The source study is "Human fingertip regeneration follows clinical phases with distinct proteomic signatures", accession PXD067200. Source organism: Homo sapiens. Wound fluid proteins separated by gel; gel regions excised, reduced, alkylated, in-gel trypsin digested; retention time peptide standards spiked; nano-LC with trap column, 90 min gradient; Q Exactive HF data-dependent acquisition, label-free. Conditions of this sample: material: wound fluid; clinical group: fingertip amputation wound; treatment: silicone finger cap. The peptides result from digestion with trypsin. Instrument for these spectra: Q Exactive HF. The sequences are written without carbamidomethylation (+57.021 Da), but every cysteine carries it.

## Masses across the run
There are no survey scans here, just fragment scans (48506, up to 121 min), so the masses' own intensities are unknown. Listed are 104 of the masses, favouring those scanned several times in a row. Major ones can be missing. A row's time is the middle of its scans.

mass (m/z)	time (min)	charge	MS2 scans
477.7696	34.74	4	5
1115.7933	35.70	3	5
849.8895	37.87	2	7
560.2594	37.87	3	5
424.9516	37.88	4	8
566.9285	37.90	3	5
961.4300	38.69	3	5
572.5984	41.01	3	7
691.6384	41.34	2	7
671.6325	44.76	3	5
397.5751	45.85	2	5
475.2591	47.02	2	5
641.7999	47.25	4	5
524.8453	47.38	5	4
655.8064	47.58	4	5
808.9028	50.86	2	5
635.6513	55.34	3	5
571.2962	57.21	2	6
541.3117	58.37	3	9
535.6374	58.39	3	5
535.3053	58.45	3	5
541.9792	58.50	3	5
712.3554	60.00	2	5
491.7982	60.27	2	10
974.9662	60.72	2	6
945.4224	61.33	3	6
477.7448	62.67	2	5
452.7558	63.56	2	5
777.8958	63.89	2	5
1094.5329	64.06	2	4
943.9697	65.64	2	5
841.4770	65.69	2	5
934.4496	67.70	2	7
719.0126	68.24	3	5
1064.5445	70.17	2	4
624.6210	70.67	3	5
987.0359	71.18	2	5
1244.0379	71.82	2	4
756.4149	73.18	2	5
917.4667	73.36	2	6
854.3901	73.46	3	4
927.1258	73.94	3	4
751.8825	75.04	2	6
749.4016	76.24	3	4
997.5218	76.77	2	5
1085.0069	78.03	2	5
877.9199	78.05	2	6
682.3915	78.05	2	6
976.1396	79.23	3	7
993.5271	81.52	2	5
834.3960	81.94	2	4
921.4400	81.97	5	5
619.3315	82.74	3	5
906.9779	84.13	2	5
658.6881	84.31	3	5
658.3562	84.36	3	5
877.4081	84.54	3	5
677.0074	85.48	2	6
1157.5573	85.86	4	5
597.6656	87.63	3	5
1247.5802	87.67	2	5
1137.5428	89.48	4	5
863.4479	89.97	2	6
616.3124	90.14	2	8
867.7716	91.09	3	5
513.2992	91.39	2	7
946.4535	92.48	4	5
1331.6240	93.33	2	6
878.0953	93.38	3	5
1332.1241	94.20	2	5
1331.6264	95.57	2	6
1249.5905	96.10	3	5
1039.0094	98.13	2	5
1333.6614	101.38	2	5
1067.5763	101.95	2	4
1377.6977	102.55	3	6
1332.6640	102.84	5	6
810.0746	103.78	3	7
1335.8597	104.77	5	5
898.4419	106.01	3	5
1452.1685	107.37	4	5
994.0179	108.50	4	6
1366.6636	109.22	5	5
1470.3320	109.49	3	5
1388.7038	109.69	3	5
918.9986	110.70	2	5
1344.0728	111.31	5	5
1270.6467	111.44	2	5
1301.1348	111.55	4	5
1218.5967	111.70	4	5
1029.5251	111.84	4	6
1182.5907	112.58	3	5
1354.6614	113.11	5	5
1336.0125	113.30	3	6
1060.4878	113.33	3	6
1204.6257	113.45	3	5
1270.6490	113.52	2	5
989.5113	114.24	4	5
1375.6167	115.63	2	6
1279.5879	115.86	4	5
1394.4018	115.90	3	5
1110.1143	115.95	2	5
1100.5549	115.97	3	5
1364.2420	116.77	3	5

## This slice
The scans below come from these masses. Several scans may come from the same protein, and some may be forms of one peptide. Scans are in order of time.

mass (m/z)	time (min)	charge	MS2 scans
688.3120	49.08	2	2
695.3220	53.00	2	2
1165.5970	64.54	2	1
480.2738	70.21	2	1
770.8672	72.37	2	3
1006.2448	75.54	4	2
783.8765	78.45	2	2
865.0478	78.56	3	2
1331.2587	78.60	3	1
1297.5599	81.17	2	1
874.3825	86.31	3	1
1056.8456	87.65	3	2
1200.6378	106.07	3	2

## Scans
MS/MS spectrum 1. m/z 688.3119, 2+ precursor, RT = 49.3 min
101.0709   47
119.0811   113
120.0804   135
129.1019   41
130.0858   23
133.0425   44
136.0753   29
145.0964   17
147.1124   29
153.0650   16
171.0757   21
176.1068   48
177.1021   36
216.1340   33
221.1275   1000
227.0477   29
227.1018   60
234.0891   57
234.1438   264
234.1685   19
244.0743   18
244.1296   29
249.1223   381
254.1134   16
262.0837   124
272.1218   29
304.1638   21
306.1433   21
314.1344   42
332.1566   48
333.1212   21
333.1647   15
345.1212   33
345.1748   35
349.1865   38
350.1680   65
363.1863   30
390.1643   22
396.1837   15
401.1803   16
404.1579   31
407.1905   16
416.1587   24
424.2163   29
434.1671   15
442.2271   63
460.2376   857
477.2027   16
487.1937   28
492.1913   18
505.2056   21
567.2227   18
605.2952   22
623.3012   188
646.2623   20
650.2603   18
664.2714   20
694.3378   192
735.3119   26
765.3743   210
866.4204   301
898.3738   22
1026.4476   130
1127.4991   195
Identified fragments: 221.1275 is a2+, 460.2376 is y4+, 249.1223 is b2+, 866.4204 is y8+, 234.1438 is y2+, 765.3743 is y7+, 1127.4991 is y10+, 694.3378 is y6+, 623.3012 is y5+, 120.0804 is imm F, 1026.4476 is y9+, 262.0837 is TC internal, 350.1680 is b3+, 442.2271 is y4-H2O+, 227.1018 is PE internal, 234.0891 is TC-CO internal, 332.1566 is b3-H2O+, 133.0425 is imm C(cam), 314.1344 is PES internal, 129.1019 is y1-H2O+, 345.1748 is y3-H2O+, 216.1340 is y2-H2O+, 404.1579 is CTAA internal, 363.1863 is y3+, 136.0753 is imm Y, 147.1124 is y1+, 244.1296 is TAA internal, 735.3119 is b7-H2O+, 130.0858 is y1-NH3+, 390.1643 is YPE internal, 898.3738 is b8-H2O+, 605.2952 is y5-H2O+, 306.1433 is AAY internal, 333.1212 is CTA internal, 664.2714 is b6-H2O+, 244.0743 is TC-H2O internal, 492.1913 is b4-H2O+, 407.1905 is TAAY internal, 434.1671 is TCTA internal
Match: TFTCTAAYPESK
Est. probability: 99%

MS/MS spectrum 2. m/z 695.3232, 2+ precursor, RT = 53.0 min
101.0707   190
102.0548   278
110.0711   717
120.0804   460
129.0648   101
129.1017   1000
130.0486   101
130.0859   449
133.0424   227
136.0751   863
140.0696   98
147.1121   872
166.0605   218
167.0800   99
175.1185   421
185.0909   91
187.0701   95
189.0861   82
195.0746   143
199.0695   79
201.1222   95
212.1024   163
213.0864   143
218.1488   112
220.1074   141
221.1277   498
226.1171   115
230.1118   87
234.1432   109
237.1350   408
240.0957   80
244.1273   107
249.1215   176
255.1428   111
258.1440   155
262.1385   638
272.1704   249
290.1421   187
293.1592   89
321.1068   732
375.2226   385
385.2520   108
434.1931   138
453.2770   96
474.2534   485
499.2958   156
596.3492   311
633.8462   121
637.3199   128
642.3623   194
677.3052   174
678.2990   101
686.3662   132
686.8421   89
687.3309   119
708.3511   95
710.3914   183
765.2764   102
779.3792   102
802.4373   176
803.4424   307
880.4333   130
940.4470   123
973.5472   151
Against scan 1, this peptide measures about 14.02 Da heavier. Shared peaks include scan 1's b2+, y1+ and y2+. Moved by the same mass: scan 1's y4+ to 474.2534, y5+ to 637.3199, y6+ to 708.3511, y7+ to 779.3792, y8+ to 880.4333.
Identified fragments: 129.1017 is y1-H2O+, 147.1121 is y1+, 136.0751 is imm Y, 221.1277 is a2+, 474.2534 is y4+, 120.0804 is imm F, 130.0859 is y1-NH3+, 133.0424 is imm C(cam), 249.1215 is b2+, 880.4333 is y8+, 637.3199 is y5+, 226.1171 is TAA-H2O internal, 234.1432 is y2+, 244.1273 is TAA internal, 779.3792 is y7+, 708.3511 is y6+
Match: TFTCTAAYPE(+14.02)SK
Est. probability: 90%

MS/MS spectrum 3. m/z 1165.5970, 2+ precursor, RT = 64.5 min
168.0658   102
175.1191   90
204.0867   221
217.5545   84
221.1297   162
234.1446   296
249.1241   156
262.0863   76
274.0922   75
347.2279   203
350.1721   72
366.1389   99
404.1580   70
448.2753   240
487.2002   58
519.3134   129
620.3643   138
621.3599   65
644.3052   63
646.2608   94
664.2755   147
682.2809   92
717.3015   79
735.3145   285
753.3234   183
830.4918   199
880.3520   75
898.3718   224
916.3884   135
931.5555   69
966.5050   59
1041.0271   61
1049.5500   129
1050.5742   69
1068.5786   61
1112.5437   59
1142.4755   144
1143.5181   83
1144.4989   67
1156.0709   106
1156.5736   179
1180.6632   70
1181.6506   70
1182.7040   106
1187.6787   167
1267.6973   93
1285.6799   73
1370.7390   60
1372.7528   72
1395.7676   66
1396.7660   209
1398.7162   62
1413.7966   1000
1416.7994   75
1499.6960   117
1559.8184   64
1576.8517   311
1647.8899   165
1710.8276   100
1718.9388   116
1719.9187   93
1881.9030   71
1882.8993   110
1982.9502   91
Relative to scan 1, the neutral mass is about 954.57 Da heavier. Recurring here: scan 1's b2+, b3+ and y2+. Moved by the same mass: that scan's y7+ to 1719.9187 (y16+ here).
Identified fragments: 234.1446 is y2+, 735.3145 is b7-H2O+, 448.2753 is y4+, 898.3718 is b8-H2O+, 347.2279 is y3+, 830.4918 is y8+, 753.3234 is b7+, 1156.5736 is parent-H2O++, 221.1297 is a2+, 249.1241 is b2+, 664.2755 is b6-H2O+, 1142.4755 is b10+, 620.3643 is y6+, 916.3884 is b8+, 519.3134 is y5+, 1882.8993 is b17+, 1710.8276 is b15+, 1719.9187 is y16+, 682.2809 is b6+, 262.0863 is TC internal, 350.1721 is b3+, 404.1580 is CTAA internal, 931.5555 is y9+
Match: TFTCTAAYPESK(+42.05)TPLTATLSK
Est. probability: 85%

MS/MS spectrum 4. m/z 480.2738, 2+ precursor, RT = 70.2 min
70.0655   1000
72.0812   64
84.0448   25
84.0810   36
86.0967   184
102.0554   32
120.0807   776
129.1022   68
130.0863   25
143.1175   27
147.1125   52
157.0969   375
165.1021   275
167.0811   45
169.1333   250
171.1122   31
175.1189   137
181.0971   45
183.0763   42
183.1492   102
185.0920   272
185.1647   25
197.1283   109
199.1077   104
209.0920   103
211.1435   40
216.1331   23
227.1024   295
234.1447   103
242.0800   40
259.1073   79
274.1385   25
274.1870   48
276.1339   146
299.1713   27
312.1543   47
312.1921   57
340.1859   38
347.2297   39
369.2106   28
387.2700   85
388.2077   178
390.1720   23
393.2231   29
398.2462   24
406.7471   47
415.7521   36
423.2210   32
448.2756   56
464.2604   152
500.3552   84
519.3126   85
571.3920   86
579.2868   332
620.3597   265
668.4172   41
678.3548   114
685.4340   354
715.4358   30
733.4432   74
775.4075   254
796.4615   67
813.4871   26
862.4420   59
Compared with scan 3, this peptide measures about 1370.65 Da lighter. The peaks in common include scan 3's y2+, y3+, y4+, y5+ and y6+. Moved by the same mass: scan 3's b15+ to 340.1859 (b3+ here).
Identified fragments: 70.0655 is imm P, 227.1024 is b2+, 620.3597 is y6+, 86.0967 is imm L/I, 199.1077 is a2+, 234.1447 is y2+, 209.0920 is b2-H2O+, 519.3126 is y5+, 733.4432 is y7+, 129.1022 is y1-H2O+, 312.1921 is a3+, 448.2756 is y4+, 147.1125 is y1+, 406.7471 is y8-H2O++, 347.2297 is y3+, 340.1859 is b3+, 84.0810 is imm K-NH3, 415.7521 is y8++, 423.2210 is b4-H2O+, 102.0554 is a1+, 715.4358 is y7-H2O+, 274.1385 is TAT internal, 130.0863 is y1-NH3+, 216.1331 is y2-H2O+
Match: (+27.99)-TPLTATLSK
Est. probability: 75%
Could also be: T(+27.99)PLTATLSK (confidence 15%)

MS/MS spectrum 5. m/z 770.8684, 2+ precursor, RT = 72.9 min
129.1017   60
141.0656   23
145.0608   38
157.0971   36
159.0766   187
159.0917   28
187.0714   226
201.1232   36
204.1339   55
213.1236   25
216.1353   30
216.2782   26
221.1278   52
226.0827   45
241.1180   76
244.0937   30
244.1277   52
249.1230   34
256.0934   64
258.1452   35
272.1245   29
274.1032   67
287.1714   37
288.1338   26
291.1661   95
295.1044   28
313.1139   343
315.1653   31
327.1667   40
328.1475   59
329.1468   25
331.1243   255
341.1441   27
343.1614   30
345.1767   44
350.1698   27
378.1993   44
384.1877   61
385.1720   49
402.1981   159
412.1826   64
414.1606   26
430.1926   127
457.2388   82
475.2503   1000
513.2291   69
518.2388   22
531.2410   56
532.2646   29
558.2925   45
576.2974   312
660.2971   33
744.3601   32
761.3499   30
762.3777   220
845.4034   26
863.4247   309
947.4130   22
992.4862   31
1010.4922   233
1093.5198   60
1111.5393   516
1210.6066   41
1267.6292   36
Identified fragments: 475.2503 is y5+, 1111.5393 is y10+, 313.1139 is b4-H2O+, 576.2974 is y6+, 863.4247 is y8+, 331.1243 is b4+, 1010.4922 is y9+, 187.0714 is b2+, 762.3777 is y7+, 159.0766 is a2+, 402.1981 is a5+, 430.1926 is b5+, 291.1661 is y3+, 457.2388 is y5-H2O+, 513.2291 is b6-H2O+, 274.1032 is b3+, 256.0934 is b3-H2O+, 412.1826 is b5-H2O+, 1093.5198 is y10-H2O+, 129.1017 is y1-H2O+, 531.2410 is b6+, 204.1339 is y2+, 221.1278 is TF-CO internal, 244.1277 is SGV internal, 558.2925 is y6-H2O+, 378.1993 is y4+, 345.1767 is SGVT internal, 1210.6066 is y11+, 145.0608 is SG internal, 201.1232 is VT internal, 157.0971 is GV internal, 1267.6292 is y12+, 258.1452 is GVT internal, 249.1230 is TF internal, 660.2971 is b7-H2O+, 744.3601 is y7-H2O+, 992.4862 is y9-H2O+, 315.1653 is ASGV internal, 761.3499 is b8-H2O+, 272.1245 is PSS internal, 159.0917 is imm W, 350.1698 is TFT internal, 288.1338 is TW internal, 329.1468 is PSSG internal
Match: DASGVTFTWTPSSGK
Est. probability: 99%

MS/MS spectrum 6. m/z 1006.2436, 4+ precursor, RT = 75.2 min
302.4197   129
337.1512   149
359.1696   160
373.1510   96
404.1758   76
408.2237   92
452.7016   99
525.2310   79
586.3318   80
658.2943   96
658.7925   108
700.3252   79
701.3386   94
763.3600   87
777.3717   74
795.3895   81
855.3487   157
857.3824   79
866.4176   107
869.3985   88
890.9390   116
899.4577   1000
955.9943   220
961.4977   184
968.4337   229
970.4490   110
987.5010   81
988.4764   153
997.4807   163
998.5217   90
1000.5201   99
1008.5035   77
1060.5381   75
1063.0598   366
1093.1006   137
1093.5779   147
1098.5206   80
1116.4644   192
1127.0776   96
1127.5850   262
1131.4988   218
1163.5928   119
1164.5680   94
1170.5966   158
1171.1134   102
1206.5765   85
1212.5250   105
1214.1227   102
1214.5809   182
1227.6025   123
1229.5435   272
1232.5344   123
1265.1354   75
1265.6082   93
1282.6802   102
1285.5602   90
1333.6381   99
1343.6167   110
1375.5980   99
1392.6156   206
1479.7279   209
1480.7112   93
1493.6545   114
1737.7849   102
Identified fragments: 1229.5435 is b12+, 1127.5850 is y20++, 1392.6156 is b13+, 1116.4644 is b11+, 359.1696 is b3+, 890.9390 is y16-H2O++, 1493.6545 is b14+, 1212.5250 is b12-NH3+, 1171.1134 is y21++, 1000.5201 is y8+, 1375.5980 is b13-NH3+, 701.3386 is y12++, 998.5217 is y18-NH3++, 857.3824 is b8+, 525.2310 is PPSQD internal, 404.1758 is TSSQ internal, 1265.1354 is y23++
Match: NFPPSQDASGDLYTTSSQLTLPATQCLAGK(+42.01)SVTCHVK
Est. probability: 25%

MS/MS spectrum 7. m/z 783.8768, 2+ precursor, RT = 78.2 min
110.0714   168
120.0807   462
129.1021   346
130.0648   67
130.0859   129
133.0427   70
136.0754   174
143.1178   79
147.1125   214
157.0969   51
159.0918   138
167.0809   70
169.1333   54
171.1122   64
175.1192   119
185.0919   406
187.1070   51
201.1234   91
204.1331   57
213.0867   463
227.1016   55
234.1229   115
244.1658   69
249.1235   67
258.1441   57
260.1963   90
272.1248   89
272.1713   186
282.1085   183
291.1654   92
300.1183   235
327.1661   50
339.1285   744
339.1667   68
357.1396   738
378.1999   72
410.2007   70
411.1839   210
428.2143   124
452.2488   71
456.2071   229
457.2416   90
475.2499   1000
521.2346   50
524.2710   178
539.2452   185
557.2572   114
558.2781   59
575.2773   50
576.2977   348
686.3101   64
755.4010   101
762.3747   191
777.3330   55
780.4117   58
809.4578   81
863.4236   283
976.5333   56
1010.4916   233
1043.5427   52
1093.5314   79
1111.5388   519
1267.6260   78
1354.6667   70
Compared with scan 5, the neutral mass is about 26.02 Da heavier. Recurring here: scan 5's y4+, y5+, y6+, y7+, y8+, y9+, y10+ and y12+. Shifted by that mass: that scan's b2+ to 213.0867, b3+ to 300.1183, b4+ to 357.1396, b5+ to 456.2071, b6+ to 557.2572.
Identified fragments: 475.2499 is y5+, 339.1285 is b4-H2O+, 357.1396 is b4+, 1111.5388 is y10+, 213.0867 is b2+, 120.0807 is imm F, 185.0919 is a2+, 576.2977 is y6+, 129.1021 is y1-H2O+, 863.4236 is y8+, 300.1183 is b3+, 1010.4916 is y9+, 456.2071 is b5+, 147.1125 is y1+, 762.3747 is y7+, 539.2452 is b6-H2O+, 282.1085 is b3-H2O+, 159.0918 is imm W, 130.0859 is y1-NH3+, 428.2143 is a5+, 557.2572 is b6+, 291.1654 is y3+, 201.1234 is VT internal, 457.2416 is y5-H2O+, 272.1248 is a3+, 1093.5314 is y10-H2O+, 1267.6260 is y12+, 378.1999 is y4+, 1354.6667 is y13+, 249.1235 is TF internal, 686.3101 is b7-H2O+, 204.1331 is y2+, 258.1441 is GVT internal, 187.1070 is y2-NH3+, 157.0969 is GV internal
Match: (+26.02)-DASGVTFTWTPSSGK
Est. probability: 90%

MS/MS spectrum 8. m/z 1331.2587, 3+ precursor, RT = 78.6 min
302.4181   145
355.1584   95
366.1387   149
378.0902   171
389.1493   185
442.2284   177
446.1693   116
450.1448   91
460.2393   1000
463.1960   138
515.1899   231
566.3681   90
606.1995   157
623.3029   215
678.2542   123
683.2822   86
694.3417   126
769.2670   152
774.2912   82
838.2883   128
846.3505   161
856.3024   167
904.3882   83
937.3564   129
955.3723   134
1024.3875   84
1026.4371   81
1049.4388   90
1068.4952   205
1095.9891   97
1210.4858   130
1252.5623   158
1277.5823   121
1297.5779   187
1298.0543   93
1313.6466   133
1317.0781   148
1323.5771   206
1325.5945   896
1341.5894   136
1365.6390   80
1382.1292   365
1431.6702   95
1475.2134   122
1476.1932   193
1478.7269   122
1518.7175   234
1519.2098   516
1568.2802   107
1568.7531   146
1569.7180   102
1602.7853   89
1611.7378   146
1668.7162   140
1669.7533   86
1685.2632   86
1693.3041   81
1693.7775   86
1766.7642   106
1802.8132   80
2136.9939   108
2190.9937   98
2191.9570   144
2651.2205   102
Identified fragments: 460.2393 is y4+, 1325.5945 is parent-NH3+++, 1519.2098 is y27++, 515.1899 is PGCAE internal, 623.3029 is y5+, 1323.5771 is b12-H2O+, 389.1493 is b3+, 442.2284 is y4-H2O+, 378.0902 is CGC internal, 856.3024 is b7+, 606.1995 is b5+, 769.2670 is b6+, 1317.0781 is y23-H2O++, 1568.7531 is y28++, 1341.5894 is b12+, 955.3723 is b8+, 1210.4858 is b11-H2O+, 937.3564 is b8-H2O+, 838.2883 is b7-H2O+, 694.3417 is y6+, 1277.5823 is y22++, 446.1693 is b4+, 2136.9939 is y18+, 1766.7642 is b31++, 2651.2205 is y23+, 1602.7853 is y14+, 1693.7775 is y30++, 1685.2632 is b30++, 1024.3875 is b9-H2O+, 1026.4371 is y9+
Match: DLCGCYSVSSVLPGCAEPWNHGK(+42.05)TFTCTAAYPESK
Est. probability: 25%

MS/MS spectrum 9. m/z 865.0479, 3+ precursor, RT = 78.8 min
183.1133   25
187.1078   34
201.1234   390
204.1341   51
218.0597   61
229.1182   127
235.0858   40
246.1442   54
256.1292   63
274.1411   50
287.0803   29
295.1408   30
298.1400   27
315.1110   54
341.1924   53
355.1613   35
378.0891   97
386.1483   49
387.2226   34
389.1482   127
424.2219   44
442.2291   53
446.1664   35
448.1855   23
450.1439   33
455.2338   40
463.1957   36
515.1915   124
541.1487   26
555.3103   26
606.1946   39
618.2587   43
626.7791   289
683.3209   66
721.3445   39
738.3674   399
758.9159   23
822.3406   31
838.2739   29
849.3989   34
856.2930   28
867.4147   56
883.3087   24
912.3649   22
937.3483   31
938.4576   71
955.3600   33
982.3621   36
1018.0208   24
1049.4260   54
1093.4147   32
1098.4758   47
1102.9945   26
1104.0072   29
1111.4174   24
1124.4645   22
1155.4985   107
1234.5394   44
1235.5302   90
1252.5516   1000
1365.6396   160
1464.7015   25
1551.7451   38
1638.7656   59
Identified fragments: 1252.5516 is y11+, 738.3674 is y6+, 201.1234 is a2+, 626.7791 is y11++, 1365.6396 is y12+, 229.1182 is b2+, 389.1482 is b3+, 515.1915 is PGCAE internal, 1155.4985 is y10+, 378.0891 is CGC internal, 1235.5302 is y11-NH3+, 683.3209 is y12++, 256.1292 is SVS-H2O internal, 218.0597 is CG internal, 1638.7656 is y15+, 867.4147 is y7+, 315.1110 is PGC internal, 341.1924 is y3+, 204.1341 is y2+, 274.1411 is SVS internal, 386.1483 is PGCA internal, 1098.4758 is y9+, 1234.5394 is y11-H2O+, 455.2338 is y4+, 721.3445 is y6-NH3+, 606.1946 is b5+, 1551.7451 is y14+, 446.1664 is b4+, 849.3989 is y7-H2O+, 387.2226 is SSVL internal, 187.1078 is y2-NH3+, 955.3600 is b8+, 937.3483 is b8-H2O+, 856.2930 is b7+, 298.1400 is AEP internal, 1102.9945 is y20++, 541.1487 is CGCY internal, 1464.7015 is y13+, 1111.4174 is b10-H2O+
Match: DLCGCYSVSSVLPGCAEPWNHGK
Est. probability: 99%

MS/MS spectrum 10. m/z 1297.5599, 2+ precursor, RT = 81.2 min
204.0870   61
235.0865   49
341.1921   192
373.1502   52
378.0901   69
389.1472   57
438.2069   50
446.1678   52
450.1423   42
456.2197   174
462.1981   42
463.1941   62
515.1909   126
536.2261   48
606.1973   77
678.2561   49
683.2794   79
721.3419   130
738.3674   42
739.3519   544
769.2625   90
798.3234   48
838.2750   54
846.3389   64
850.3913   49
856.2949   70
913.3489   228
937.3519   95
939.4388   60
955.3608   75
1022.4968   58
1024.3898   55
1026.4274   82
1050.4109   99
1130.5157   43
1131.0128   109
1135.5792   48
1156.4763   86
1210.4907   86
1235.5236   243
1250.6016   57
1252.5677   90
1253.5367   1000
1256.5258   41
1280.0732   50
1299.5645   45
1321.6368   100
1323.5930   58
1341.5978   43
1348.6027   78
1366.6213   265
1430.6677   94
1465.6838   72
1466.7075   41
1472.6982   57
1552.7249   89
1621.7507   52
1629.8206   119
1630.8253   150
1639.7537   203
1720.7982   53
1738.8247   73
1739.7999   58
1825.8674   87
Against scan 9, this peptide measures about 0.98 Da heavier. The peaks in common include scan 9's b3+, b4+, b5+, b7+, b8+ and y3+. Moved by the same mass: that scan's y4+ to 456.2197, y6+ to 739.3519, y10+ to 1156.4763, y11+ to 1253.5367, y12+ to 1366.6213.
Identified fragments: 1253.5367 is y11+, 739.3519 is y6+, 1366.6213 is y12+, 1235.5236 is y11-H2O+, 1639.7537 is y15+, 341.1921 is y3+, 456.2197 is y4+, 515.1909 is PGCAE internal, 937.3519 is b8-H2O+, 769.2625 is b6+, 1552.7249 is y14+, 1825.8674 is y17+, 1210.4907 is b11-H2O+, 1156.4763 is y10+, 1348.6027 is y12-H2O+, 606.1973 is b5+, 955.3608 is b8+, 1738.8247 is y16+, 1465.6838 is y13+, 856.2949 is b7+, 378.0901 is CGC internal, 939.4388 is y8+, 1323.5930 is b12-H2O+, 389.1472 is b3+, 1024.3898 is b9-H2O+, 838.2750 is b7-H2O+, 1720.7982 is y16-H2O+, 446.1678 is b4+, 1621.7507 is y15-H2O+, 438.2069 is y4-H2O+, 850.3913 is y7-H2O+, 536.2261 is PWN(+0.98)H internal, 1341.5978 is b12+
Match: DLCGCYSVSSVLPGCAEPWN(+0.98)HGK
Est. probability: 99%

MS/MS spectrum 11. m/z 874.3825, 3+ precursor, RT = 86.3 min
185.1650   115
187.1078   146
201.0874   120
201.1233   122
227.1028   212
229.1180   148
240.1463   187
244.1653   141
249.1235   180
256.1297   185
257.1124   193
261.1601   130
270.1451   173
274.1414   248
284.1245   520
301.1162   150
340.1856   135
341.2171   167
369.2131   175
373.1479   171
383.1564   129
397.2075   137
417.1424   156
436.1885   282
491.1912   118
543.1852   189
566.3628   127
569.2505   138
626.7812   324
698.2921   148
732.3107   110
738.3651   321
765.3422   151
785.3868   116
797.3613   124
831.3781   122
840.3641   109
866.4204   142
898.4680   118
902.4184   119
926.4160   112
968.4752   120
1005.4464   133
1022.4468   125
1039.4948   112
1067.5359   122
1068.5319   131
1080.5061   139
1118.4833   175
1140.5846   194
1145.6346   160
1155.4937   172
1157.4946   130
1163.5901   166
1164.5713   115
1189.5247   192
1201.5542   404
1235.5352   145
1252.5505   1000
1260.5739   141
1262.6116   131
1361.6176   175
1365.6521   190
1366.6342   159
Identified fragments: 1252.5505 is y11+, 626.7812 is y11++, 738.3651 is y6+, 274.1414 is SVS internal, 257.1124 is b2+, 256.1297 is SVS-H2O internal, 1155.4937 is y10+, 417.1424 is b3+, 229.1180 is a2+, 187.1078 is y2-NH3+, 569.2505 is y10-H2O++
Match: (+27.99)-DLCGCYSVSSVLPGCAEPWNHGK
Est. probability: 35%

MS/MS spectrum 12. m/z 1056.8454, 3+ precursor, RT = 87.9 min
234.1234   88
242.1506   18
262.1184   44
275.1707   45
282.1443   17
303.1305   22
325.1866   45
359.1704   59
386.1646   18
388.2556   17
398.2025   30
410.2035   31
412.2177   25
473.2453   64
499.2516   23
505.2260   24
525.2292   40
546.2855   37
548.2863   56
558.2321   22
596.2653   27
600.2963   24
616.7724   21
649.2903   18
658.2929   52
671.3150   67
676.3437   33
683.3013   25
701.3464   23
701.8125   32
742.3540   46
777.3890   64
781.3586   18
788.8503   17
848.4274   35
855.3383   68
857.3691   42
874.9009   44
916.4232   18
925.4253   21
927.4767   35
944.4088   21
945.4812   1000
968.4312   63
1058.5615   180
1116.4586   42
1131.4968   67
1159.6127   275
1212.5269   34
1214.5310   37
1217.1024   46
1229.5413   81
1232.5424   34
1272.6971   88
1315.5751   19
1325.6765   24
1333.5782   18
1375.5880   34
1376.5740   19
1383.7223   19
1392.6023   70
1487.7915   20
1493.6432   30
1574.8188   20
Identified fragments: 945.4812 is y9+, 1159.6127 is y11+, 1058.5615 is y10+, 234.1234 is a2+, 1272.6971 is y12+, 1229.5413 is b12+, 1392.6023 is b13+, 671.3150 is b6+, 473.2453 is y9++, 777.3890 is y7+, 359.1704 is b3+, 548.2863 is y5+, 275.1707 is y3+, 262.1184 is b2+, 857.3691 is b8+, 1116.4586 is b11+, 525.2292 is PPSQD internal, 927.4767 is y9-H2O+, 848.4274 is y8+, 1212.5269 is b12-NH3+, 1375.5880 is b13-NH3+, 676.3437 is y6+, 410.2035 is PPSQ internal, 398.2025 is PATQ internal, 1493.6432 is b14+, 596.2653 is PPSQDA internal, 303.1305 is SSQ internal, 558.2321 is PATQC internal, 944.4088 is b9+, 1487.7915 is y14+, 1574.8188 is y15+, 1383.7223 is y13-NH3+, 242.1506 is QL internal, 282.1443 is PPS internal, 388.2556 is y4+
Match: NFPPSQDASGDLYTTSSQLTLPATQCLAGK
Est. probability: 99%

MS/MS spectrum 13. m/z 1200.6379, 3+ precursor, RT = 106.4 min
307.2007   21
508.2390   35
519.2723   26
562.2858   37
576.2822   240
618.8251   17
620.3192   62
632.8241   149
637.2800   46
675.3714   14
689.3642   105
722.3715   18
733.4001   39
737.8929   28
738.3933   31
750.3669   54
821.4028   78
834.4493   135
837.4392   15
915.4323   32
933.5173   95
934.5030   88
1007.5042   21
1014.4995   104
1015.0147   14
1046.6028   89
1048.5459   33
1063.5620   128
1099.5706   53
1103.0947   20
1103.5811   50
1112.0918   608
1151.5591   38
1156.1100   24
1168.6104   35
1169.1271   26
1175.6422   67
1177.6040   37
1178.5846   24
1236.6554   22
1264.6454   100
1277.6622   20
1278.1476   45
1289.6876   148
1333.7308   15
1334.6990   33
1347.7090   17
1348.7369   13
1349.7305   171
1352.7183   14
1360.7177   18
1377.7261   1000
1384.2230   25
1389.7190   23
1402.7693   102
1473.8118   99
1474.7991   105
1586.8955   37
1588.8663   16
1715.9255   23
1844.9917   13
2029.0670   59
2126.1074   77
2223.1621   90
Identified fragments: 1377.7261 is b12+, 1112.0918 is y20++, 576.2822 is b10++, 1349.7305 is a12+, 632.8241 is b11++, 1289.6876 is y11+, 834.4493 is y7+, 1063.5620 is y19++, 1474.7991 is b13+, 689.3642 is b12++, 1014.4995 is b9+, 1402.7693 is y12+, 1264.6454 is b11+, 1473.8118 is y13+, 933.5173 is y8+, 2223.1621 is y20+, 1046.6028 is y9+, 2126.1074 is y19+, 1175.6422 is y10+, 620.3192 is y5+, 2029.0670 is y18+, 1099.5706 is b20++, 1103.5811 is y20-NH3++, 637.2800 is PPPSEE internal, 733.4001 is y6+, 1151.5591 is b10+, 1586.8955 is y14+, 508.2390 is PPPSE internal, 915.4323 is b8+, 738.3933 is b13++ iso1, 737.8929 is b13++, 519.2723 is y4+, 1156.1100 is b21++, 1715.9255 is y15+, 1236.6554 is a11+, 1007.5042 is b18++, 1277.6622 is b23++, 1103.0947 is y20-H2O++, 1360.7177 is b12-NH3+, 1844.9917 is y16+
Match: (+26.02)-SGNTFRPEVHLLPPPSEELALNELVTLTCLAR
Est. probability: 40%

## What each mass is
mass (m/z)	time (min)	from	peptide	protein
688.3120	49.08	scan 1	TFTCTAAYPESK	IGHA1
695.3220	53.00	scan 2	TFTCTAAYPE(+14.02)SK	IGHA1
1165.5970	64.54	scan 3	TFTCTAAYPESK(+42.05)TPLTATLSK	IGHA1
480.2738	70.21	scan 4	(+27.99)-TPLTATLSK (site uncertain)	IGHA1
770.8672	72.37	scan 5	DASGVTFTWTPSSGK	IGHA1
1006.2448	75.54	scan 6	NFPPSQDASGDLYTTSSQLTLPATQCLAGK(+42.01)SVTCHVK (only a guess)	IGHA1, if the peptide is right
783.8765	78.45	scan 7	(+26.02)-DASGVTFTWTPSSGK	IGHA1
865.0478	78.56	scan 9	DLCGCYSVSSVLPGCAEPWNHGK	IGHA1
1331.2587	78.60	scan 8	DLCGCYSVSSVLPGCAEPWNHGK(+42.05)TFTCTAAYPESK (only a guess)	IGHA1, if the peptide is right
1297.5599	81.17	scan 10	DLCGCYSVSSVLPGCAEPWN(+0.98)HGK	IGHA1
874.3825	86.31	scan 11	(+27.99)-DLCGCYSVSSVLPGCAEPWNHGK (only a guess)	IGHA1, if the peptide is right
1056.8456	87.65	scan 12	NFPPSQDASGDLYTTSSQLTLPATQCLAGK	IGHA1
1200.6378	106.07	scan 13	(+26.02)-SGNTFRPEVHLLPPPSEELALNELVTLTCLAR (only a guess)	IGHA1 (or a close relative), if the peptide is right

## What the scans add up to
- Scans 1, 2, 3, 4, 5, 7, 9, 10 and 12: 6 peptides of Immunoglobulin heavy constant alpha 1 (IGHA1, P01876). These scans cover residues 52-81, 154-168 and 178-221 of its 398 residues. Scans 6, 8, 11 and 13 may belong here too.